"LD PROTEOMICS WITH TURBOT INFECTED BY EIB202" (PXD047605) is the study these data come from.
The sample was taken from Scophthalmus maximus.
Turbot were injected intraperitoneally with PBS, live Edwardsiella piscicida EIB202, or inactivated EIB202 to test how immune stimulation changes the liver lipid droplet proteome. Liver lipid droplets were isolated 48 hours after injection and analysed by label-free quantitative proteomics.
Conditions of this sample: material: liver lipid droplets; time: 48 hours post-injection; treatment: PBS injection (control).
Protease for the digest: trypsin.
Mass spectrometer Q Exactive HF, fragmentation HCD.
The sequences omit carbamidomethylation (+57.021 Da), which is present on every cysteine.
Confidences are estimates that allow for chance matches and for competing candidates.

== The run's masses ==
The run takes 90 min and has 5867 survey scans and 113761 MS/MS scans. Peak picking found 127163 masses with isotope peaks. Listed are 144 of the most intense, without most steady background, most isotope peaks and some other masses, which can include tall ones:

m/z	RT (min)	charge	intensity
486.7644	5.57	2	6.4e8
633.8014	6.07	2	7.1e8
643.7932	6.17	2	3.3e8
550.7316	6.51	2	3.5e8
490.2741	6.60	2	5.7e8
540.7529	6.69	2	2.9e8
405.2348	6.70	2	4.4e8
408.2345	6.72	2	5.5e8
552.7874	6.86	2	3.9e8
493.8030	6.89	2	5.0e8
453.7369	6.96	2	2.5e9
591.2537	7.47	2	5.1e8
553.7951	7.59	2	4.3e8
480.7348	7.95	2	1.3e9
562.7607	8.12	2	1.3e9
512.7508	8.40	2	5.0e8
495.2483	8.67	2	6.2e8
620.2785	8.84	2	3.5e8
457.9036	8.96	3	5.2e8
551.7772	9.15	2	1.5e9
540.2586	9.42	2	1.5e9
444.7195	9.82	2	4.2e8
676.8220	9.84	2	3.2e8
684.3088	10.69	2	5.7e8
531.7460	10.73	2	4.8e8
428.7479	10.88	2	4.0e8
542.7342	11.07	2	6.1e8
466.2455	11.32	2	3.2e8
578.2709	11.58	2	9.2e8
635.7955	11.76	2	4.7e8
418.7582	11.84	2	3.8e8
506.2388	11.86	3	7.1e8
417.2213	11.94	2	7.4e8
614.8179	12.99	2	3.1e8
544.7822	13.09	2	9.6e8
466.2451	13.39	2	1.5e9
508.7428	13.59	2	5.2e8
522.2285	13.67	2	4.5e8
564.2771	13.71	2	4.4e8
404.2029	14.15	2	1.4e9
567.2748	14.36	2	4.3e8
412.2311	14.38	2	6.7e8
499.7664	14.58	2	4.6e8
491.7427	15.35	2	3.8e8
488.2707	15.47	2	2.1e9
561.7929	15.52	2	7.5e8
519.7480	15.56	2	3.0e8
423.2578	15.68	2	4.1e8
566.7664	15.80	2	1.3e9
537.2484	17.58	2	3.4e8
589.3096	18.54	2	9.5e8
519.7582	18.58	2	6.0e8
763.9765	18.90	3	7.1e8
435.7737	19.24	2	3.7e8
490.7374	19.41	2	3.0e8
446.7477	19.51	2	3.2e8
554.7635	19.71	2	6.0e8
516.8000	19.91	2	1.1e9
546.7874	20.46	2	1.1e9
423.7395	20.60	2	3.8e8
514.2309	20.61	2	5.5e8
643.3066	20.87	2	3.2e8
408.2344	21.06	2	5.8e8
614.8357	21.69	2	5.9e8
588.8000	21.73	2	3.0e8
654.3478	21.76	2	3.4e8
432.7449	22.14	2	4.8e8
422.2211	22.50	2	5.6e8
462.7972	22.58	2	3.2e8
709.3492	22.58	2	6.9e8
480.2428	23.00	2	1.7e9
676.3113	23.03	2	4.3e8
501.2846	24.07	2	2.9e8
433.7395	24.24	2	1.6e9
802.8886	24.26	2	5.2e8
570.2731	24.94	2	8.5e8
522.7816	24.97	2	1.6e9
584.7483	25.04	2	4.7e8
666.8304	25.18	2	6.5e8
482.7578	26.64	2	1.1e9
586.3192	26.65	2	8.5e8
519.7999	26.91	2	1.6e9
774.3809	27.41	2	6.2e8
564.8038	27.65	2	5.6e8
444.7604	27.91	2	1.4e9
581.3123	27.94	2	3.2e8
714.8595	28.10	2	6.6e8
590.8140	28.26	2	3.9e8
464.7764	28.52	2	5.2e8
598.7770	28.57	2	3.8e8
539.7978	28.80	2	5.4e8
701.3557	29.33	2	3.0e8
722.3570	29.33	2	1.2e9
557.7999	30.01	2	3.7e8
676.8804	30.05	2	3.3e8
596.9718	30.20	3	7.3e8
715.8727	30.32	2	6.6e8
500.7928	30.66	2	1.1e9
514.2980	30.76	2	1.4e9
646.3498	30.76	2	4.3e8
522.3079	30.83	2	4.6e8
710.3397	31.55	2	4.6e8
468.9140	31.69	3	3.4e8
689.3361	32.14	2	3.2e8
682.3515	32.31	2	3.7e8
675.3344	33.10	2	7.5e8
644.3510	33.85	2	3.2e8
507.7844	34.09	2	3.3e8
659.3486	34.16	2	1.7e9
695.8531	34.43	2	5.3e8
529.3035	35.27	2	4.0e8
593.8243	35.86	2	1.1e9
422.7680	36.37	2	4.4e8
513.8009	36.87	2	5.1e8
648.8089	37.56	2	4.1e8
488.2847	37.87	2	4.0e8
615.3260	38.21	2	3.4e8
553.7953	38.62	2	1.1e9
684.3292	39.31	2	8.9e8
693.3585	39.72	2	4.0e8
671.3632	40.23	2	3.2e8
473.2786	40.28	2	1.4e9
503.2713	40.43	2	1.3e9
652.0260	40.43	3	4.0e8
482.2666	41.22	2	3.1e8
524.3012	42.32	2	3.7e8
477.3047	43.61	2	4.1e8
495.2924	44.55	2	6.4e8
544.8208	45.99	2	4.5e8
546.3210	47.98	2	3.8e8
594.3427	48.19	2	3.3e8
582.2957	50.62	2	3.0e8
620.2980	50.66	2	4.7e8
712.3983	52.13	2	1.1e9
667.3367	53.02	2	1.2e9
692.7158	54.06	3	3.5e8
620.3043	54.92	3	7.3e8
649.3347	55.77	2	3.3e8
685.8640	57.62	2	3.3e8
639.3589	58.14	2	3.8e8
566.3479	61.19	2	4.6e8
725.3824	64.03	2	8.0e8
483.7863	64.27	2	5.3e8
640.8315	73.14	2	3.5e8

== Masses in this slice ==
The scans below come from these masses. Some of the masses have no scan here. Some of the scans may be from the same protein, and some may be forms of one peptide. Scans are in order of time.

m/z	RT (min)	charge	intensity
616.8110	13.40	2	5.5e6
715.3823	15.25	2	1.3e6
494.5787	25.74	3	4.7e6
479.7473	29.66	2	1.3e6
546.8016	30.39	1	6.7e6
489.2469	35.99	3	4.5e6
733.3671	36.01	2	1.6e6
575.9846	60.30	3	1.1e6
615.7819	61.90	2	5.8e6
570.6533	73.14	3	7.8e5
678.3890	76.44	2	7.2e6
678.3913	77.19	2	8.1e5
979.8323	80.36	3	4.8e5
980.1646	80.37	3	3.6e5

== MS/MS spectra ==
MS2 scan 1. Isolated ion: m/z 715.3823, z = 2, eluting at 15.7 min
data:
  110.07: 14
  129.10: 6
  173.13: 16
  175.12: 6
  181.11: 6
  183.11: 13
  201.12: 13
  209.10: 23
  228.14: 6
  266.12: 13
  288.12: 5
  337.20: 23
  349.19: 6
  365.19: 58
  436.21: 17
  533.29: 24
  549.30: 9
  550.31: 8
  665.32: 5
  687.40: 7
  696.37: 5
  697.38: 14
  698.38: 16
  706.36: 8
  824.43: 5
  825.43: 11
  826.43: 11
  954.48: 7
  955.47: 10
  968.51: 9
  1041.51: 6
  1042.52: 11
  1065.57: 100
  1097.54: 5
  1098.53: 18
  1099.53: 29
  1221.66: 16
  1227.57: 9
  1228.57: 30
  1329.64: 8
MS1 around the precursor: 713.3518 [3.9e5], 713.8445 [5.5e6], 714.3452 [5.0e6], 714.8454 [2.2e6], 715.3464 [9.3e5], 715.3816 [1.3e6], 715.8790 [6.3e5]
Peak assignments:
- 175.12: y1 +R
- 968.51: y9
- 1065.57: y10 +P
- 533.29: y10++
- 1221.66: y12 +GV
- 209.10: b2 +HA
- 266.12: b3 +G
- 365.19: b4 +V
- 1042.52: b11
- 826.43: b9-H2O
- 181.11: a2
- 337.20: a4
- 228.14: int(AGV)
- 110.07: imm H
Ranking: {"HAGVPPEGVPTNVR": "90%"}
Protein: UDP-glucuronosyltransferase (SMAX5B_006736, A0A2U9CAT2)
Further peaks fit a co-eluting peptide: VTEGSEQFISSSR [z=2] - b2 201.12, y3 349.19, y4 436.21, y5 549.30, y7 824.43

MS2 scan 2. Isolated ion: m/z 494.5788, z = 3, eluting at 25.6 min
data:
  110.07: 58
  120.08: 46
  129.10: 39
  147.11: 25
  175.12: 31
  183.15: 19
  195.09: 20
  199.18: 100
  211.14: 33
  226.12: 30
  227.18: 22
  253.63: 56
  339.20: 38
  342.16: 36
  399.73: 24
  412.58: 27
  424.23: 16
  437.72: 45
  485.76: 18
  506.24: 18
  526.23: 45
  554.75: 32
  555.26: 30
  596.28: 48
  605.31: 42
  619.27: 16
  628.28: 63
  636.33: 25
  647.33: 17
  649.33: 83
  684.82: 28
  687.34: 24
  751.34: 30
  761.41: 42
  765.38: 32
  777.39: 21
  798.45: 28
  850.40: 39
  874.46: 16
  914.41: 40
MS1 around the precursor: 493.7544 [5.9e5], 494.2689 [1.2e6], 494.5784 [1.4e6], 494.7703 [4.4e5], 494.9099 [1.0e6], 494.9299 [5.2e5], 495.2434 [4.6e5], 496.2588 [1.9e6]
Peak assignments:
- 175.12: y1 +R
- 751.34: y6
- 914.41: y7 +Y
- 526.23: y8++ +H
- 554.75: y9++ +G
- 628.28: y10++ +F
- 684.82: y11++ +L
- 227.18: b2 +LL
- 687.34: y6-CH4SO
- 850.40: y7-CH4SO
- 596.28: y10-CH4SO++
- 619.27: y10-H2O++
- 199.18: a2
- 342.16: int(FGH)
- 110.07: imm H
- 120.08: imm F
Ranking: {"LLFGHYDQM(ox)VSR": "99%"}
Protein: UDP-glucuronosyltransferase (SMAX5B_006736, A0A2U9CAT2)

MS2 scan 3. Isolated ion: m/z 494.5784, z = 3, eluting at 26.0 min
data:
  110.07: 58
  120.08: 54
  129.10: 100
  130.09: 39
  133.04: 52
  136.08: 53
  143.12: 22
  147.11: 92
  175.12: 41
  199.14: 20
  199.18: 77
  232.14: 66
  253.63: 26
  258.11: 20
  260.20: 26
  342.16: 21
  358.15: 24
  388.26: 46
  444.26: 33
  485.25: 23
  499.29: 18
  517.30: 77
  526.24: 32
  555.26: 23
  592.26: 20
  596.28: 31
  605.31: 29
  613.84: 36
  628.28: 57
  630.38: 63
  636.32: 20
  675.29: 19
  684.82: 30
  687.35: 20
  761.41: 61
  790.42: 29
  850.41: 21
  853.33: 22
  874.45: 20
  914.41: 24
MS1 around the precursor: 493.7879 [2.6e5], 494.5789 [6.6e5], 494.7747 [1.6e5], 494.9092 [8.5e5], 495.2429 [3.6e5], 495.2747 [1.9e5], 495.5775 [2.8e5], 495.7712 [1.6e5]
The same precursor as scan 2 and at about the same time. The peaks in common include that scan's y1, y7, y8++, y10++ and y11++.
Peak assignments:
- 175.12: y1 +R
- 636.32: y5
- 914.41: y7 +YD
- 526.24: y8++ +H
- 628.28: y10++ +FG
- 684.82: y11++ +L
- 444.26: y4-CH4SO
- 687.35: y6-CH4SO
- 850.41: y7-CH4SO
- 596.28: y10-CH4SO++
- 199.18: a2
- 342.16: int(FGH)
- 358.15: int(GHY)
- 110.07: imm H
- 120.08: imm F
- 136.08: imm Y
Ranking: {"LLFGHYDQM(ox)VSR": "99%"}
Protein: UDP-glucuronosyltransferase (SMAX5B_006736, A0A2U9CAT2)

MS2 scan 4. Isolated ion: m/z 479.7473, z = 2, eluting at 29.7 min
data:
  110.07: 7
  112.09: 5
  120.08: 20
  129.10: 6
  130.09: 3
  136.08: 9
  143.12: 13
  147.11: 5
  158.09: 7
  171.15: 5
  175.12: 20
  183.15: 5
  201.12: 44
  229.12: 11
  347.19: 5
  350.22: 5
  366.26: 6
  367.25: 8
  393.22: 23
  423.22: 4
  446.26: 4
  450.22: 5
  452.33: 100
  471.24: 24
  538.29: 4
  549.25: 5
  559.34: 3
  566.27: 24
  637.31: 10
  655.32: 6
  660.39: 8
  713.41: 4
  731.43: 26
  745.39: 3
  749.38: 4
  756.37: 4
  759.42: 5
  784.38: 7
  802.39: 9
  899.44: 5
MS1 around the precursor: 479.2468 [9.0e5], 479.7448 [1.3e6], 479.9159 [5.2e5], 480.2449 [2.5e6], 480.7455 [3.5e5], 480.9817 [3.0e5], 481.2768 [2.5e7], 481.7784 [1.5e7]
Peak assignments:
- 175.12: y1 +R
- 393.22: y3 +AF
- 655.32: y5 +FD
- 802.39: y6 +F
- 566.27: b4
- 637.31: b5 +A
- 784.38: b6 +F
- 158.09: y1-NH3
- 549.25: b4-NH3
- 471.24: parent-NH3++
- 112.09: imm R-NH3
- 120.08: imm F
Ranking: {"RFFDAFR": "99%"}
Protein: UDP-glucuronosyltransferase (SMAX5B_006736, A0A2U9CAT2)
Further peaks fit a co-eluting peptide: DIATIVAEK [z=2] - y1 147.11, b2 229.12, y3 347.19, y4 446.26, y5 559.34, y6 660.39, y7 731.43

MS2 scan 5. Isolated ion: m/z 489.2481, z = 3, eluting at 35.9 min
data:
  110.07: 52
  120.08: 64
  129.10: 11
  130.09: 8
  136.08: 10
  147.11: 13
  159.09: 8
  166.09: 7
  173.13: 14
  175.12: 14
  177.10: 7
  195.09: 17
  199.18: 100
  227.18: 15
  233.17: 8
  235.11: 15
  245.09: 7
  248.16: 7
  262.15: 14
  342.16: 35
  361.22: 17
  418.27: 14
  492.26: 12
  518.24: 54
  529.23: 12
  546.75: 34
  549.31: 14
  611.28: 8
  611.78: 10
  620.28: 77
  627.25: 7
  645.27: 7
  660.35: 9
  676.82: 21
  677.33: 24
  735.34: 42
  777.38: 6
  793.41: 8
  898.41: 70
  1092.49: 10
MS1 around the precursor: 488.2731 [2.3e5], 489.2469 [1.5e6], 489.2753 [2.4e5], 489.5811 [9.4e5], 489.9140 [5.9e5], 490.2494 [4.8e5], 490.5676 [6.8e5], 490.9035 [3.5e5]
Against scan 3, this peptide measures about 15.99 Da lighter. Shared peaks include that scan's y1. Moved by the same mass, divided by the ion's charge: scan 3's y7 to 898.41, y8++ to 518.24, y10++ to 620.28, y11++ to 676.82.
Peak assignments:
- 175.12: y1 +R
- 262.15: y2 +S
- 361.22: y3 +V
- 492.26: y4 +M
- 735.34: y6 +DQ
- 898.41: y7 +Y
- 518.24: y8++ +H
- 1092.49: y9 +G
- 546.75: y9++
- 620.28: y10++ +F
- 676.82: y11++ +L
- 227.18: b2 +LL
- 611.28: y10-H2O++
- 611.78: y10-NH3++
- 199.18: a2
- 195.09: int(GH)
- 342.16: int(FGH)
- 110.07: imm H
- 120.08: imm F
- 136.08: imm Y
- 677.33: y11++ 13C
Ranking: {"LLFGHYDQMVSR": "99%"}
Protein: UDP-glucuronosyltransferase (SMAX5B_006736, A0A2U9CAT2)

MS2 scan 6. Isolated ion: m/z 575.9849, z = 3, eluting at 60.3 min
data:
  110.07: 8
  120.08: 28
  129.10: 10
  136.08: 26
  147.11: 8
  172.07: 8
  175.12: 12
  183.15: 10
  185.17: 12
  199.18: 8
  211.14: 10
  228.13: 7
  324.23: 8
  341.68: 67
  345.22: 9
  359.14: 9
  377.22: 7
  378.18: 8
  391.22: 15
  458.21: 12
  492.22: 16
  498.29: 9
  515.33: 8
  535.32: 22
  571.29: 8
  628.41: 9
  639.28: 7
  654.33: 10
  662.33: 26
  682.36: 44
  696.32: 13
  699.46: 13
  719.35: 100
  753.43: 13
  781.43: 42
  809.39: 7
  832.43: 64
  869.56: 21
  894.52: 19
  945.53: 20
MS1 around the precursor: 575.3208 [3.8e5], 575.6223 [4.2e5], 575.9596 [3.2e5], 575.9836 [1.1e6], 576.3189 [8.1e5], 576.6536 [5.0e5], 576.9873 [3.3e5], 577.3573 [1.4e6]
Peak assignments:
- 147.11: y1 +K
- 378.18: y3 +CA
- 492.22: y4 +N
- 662.33: y6 +GI
- 719.35: y7 +G
- 832.43: y8 +I
- 945.53: y9 +L
- 211.14: b2 +PL
- 324.23: b3 +L
- 535.32: b5 +PN
- 682.36: b6 +M(ox)
- 781.43: b7 +V
- 894.52: b8 +L
- 129.10: y1-H2O
- 183.15: a2
- 228.13: int(IN)
- 359.14: int(PNM(ox))
- 458.21: int(PNM(ox)V)
- 571.29: int(PNM(ox)VL)
Ranking: {"PLLPNM(ox)VLIGGINCAK": "98%"}
Protein: UDP-glucuronosyltransferase (SMAX5B_006736, A0A2U9CAT2)

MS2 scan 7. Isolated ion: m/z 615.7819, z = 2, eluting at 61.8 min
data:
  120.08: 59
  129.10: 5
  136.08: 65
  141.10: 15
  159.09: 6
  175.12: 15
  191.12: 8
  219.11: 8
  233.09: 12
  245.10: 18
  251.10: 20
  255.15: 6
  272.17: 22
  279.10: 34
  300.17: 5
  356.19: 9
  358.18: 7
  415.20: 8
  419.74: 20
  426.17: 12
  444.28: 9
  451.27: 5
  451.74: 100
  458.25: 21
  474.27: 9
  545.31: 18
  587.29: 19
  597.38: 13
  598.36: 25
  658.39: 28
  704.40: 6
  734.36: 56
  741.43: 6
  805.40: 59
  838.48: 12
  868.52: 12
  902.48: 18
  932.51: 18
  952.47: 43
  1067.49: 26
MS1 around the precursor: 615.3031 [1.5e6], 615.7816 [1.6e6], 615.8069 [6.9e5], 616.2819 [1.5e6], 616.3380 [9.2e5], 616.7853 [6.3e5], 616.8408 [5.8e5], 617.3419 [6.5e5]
Peak assignments:
- 175.12: y1 +R
- 272.17: y2 +P
- 458.25: y3 +W
- 587.29: y4 +E
- 734.36: y5 +F
- 805.40: y6 +A
- 952.47: y7 +F
- 1067.49: y8 +D
- 279.10: b2 +YD
- 426.17: b3 +F
- 255.15: y2-NH3
- 251.10: a2
- 191.12: int(FA-CO)
- 219.11: int(FA)
- 120.08: imm F
- 136.08: imm Y
- 159.09: imm W
Ranking: {"YDFAFEWPR": "99%"}
Protein: UDP-glucuronosyltransferase (SMAX5B_006736, A0A2U9CAT2)

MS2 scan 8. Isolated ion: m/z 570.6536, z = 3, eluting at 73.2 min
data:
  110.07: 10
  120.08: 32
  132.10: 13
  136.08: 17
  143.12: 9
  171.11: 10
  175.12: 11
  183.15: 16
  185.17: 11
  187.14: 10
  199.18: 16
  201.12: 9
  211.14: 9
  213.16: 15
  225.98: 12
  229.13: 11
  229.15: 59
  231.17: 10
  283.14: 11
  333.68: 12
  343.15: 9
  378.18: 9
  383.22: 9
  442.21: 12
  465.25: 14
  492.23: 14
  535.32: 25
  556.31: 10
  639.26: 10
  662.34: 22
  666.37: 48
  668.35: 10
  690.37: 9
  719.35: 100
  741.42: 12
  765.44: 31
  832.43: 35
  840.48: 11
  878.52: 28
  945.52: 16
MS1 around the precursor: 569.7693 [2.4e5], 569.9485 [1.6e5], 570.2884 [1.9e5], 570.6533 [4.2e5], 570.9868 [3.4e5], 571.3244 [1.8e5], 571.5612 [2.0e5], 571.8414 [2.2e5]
Relative to scan 6, the neutral mass is about 15.99 Da lighter. The peaks in common include scan 6's b2, b5, y3, y4, y6, y7, y8 and y9. Moved by the same mass: that scan's b6 to 666.37, b7 to 765.44, b8 to 878.52.
Peak assignments:
- 378.18: y3 +CAK
- 492.23: y4 +N
- 662.34: y6 +GI
- 719.35: y7 +G
- 832.43: y8 +I
- 945.52: y9 +L
- 211.14: b2 +PL
- 535.32: b5 +LPN
- 666.37: b6 +M
- 765.44: b7 +V
- 878.52: b8 +L
- 201.12: y2-NH3
- 183.15: a2
- 143.12: int(IG-CO)
- 171.11: int(IG)
- 185.17: int(VL-CO)
- 213.16: int(VL)
- 442.21: int(PNMV)
Ranking: {"PLLPNMVLIGGINCAK": "99%"}
Protein: UDP-glucuronosyltransferase (SMAX5B_006736, A0A2U9CAT2)

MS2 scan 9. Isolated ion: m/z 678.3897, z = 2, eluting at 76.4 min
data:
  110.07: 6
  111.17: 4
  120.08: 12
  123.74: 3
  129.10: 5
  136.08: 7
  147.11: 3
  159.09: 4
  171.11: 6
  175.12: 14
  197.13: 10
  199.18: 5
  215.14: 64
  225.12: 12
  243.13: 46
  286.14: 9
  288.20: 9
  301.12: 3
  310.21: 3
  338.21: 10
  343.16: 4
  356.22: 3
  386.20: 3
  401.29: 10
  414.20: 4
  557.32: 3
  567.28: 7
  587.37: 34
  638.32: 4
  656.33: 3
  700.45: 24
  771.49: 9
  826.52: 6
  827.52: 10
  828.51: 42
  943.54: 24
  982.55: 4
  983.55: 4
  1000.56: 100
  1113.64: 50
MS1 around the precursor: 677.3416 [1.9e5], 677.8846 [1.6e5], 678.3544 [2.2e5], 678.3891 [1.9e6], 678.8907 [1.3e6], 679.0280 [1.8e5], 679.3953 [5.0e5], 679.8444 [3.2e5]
Peak assignments:
- 175.12: y1 +R
- 288.20: y2 +L
- 401.29: y3 +L
- 587.37: y4 +W
- 700.45: y5 +I
- 771.49: y6 +A
- 828.51: y7 +G
- 943.54: y8 +D
- 1000.56: y9 +G
- 1113.64: y10 +L
- 557.32: y10++
- 243.13: b2 +EL
- 356.22: b3 +L
- 656.33: b7
- 982.55: y9-H2O
- 225.12: b2-H2O
- 338.21: b3-H2O
- 567.28: b6-H2O
- 638.32: b7-H2O
- 215.14: a2
- 171.11: int(LG)
- 286.14: int(LGD)
- 301.12: int(GDGA)
- 343.16: int(LGDG)
- 159.09: imm W
- 983.55: y9-H2O 13C
Ranking: {"ELLGDGAIWLLR": "99%"}
Protein: UDP-glucuronosyltransferase (SMAX5B_006736, A0A2U9CAT2)

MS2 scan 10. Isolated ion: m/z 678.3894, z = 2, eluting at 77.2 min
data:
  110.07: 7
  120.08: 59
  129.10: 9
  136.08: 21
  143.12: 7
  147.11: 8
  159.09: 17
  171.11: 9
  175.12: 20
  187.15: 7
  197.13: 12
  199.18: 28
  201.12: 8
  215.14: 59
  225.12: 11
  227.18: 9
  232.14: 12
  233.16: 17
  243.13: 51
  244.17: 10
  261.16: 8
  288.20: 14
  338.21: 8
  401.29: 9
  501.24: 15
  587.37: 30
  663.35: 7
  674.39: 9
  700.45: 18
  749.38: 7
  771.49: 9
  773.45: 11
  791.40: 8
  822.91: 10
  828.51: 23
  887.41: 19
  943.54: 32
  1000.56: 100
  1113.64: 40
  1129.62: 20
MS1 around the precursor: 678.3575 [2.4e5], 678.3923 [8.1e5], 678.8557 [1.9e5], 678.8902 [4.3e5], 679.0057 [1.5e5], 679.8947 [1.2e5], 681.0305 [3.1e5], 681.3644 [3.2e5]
The same precursor as scan 9. Recurring here: scan 9's y3, y4, y5, y6, y7, y8, y9 and y10.
Peak assignments:
- 175.12: y1 +R
- 288.20: y2 +L
- 401.29: y3 +L
- 587.37: y4 +W
- 700.45: y5 +I
- 771.49: y6 +A
- 828.51: y7 +G
- 943.54: y8 +D
- 1000.56: y9 +G
- 1113.64: y10 +L
- 243.13: b2 +EL
- 225.12: b2-H2O
- 338.21: b3-H2O
- 215.14: a2
- 143.12: int(LG-CO)
- 171.11: int(LG)
- 199.18: int(LL-CO)
- 227.18: int(LL)
- 159.09: imm W
Ranking: {"ELLGDGAIWLLR": "99%"}
Protein: UDP-glucuronosyltransferase (SMAX5B_006736, A0A2U9CAT2)

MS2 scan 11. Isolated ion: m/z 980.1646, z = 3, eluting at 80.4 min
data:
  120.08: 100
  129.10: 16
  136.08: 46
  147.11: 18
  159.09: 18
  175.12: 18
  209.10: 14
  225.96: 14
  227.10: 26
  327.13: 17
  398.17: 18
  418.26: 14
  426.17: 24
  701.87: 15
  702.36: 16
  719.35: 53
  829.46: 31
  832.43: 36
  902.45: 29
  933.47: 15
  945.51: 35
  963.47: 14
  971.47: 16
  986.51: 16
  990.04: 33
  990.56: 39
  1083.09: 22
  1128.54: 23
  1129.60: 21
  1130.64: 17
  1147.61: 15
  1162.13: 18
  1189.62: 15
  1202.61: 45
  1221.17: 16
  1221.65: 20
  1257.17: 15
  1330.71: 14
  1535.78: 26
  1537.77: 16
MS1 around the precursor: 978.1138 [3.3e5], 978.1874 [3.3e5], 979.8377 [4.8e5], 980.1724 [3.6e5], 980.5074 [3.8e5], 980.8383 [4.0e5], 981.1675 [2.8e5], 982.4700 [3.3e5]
Peak assignments:
- 147.11: y1 +K
- 719.35: y7
- 832.43: y8 +I
- 945.51: y9 +L
- 701.87: y13++
- 990.04: y18++
- 1083.09: y19++ +W
- 1147.61: y20++ +E
- 426.17: b3 +YDF
- 1535.78: b12
- 129.10: y1-H2O
- 398.17: a3
- 120.08: imm F
- 136.08: imm Y
- 159.09: imm W
Ranking: {"YDFAFEWPRPLLPNM(ox)VLIGGINCAK picked at isotope +1": "85%"}
Protein: UDP-glucuronosyltransferase (SMAX5B_006736, A0A2U9CAT2)

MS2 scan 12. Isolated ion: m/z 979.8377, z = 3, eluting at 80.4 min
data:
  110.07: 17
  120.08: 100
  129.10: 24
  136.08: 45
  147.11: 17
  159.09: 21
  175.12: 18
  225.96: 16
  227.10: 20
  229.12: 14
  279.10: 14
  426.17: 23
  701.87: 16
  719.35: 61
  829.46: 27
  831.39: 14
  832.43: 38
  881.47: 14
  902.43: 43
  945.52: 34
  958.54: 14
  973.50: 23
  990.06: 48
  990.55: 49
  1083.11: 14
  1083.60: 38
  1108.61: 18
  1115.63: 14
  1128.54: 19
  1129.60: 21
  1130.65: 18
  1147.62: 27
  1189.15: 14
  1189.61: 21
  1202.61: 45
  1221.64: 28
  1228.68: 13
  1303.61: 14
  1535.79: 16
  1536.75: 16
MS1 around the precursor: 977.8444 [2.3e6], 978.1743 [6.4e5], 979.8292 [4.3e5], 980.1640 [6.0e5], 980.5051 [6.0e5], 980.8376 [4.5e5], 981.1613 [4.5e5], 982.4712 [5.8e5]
Compared with scan 6, the neutral mass is about 1211.56 Da heavier. Recurring here: that scan's y1, y7, y8 and y9. Moved by the same mass: that scan's b3 to 1535.79 (b12 here).
Peak assignments:
- 147.11: y1 +K
- 719.35: y7
- 832.43: y8 +I
- 945.52: y9 +L
- 701.87: y13++
- 990.06: y18++
- 1083.11: y19++ +W
- 1147.62: y20++ +E
- 279.10: b2 +YD
- 426.17: b3 +F
- 1535.79: b12
- 129.10: y1-H2O
- 1129.60: b19-H2O++
- 120.08: imm F
- 136.08: imm Y
- 159.09: imm W
Ranking: {"YDFAFEWPRPLLPNM(ox)VLIGGINCAK": "90%"}
Protein: UDP-glucuronosyltransferase (SMAX5B_006736, A0A2U9CAT2)

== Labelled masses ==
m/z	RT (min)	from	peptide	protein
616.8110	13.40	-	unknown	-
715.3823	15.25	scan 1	HAGVPPEGVPTNVR	UDP-glucuronosyltransferase (A0A2U9CAT2)
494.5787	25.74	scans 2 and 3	LLFGHYDQM(ox)VSR	UDP-glucuronosyltransferase (A0A2U9CAT2)
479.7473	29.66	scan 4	RFFDAFR	UDP-glucuronosyltransferase (A0A2U9CAT2)
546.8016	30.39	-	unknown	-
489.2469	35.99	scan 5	LLFGHYDQMVSR	UDP-glucuronosyltransferase (A0A2U9CAT2)
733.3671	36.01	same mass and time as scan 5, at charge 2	LLFGHYDQMVSR	UDP-glucuronosyltransferase (A0A2U9CAT2)
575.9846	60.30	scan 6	PLLPNM(ox)VLIGGINCAK	UDP-glucuronosyltransferase (A0A2U9CAT2)
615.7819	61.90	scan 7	YDFAFEWPR	UDP-glucuronosyltransferase (A0A2U9CAT2)
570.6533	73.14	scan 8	PLLPNMVLIGGINCAK	UDP-glucuronosyltransferase (A0A2U9CAT2)
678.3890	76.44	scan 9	ELLGDGAIWLLR	UDP-glucuronosyltransferase (A0A2U9CAT2)
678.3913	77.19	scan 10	ELLGDGAIWLLR	UDP-glucuronosyltransferase (A0A2U9CAT2)
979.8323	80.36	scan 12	YDFAFEWPRPLLPNM(ox)VLIGGINCAK	UDP-glucuronosyltransferase (A0A2U9CAT2)
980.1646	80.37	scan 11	YDFAFEWPRPLLPNM(ox)VLIGGINCAK picked at isotope +1	UDP-glucuronosyltransferase (A0A2U9CAT2)

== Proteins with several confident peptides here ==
- Scans 1, 2, 3, 4, 5, 6, 7, 8, 9, 10, 11 and 12: 7 peptides of UDP-glucuronosyltransferase (SMAX5B_006736, A0A2U9CAT2). These scans cover residues 224-235, 245-281, 320-326 and 336-349 of its 527 residues.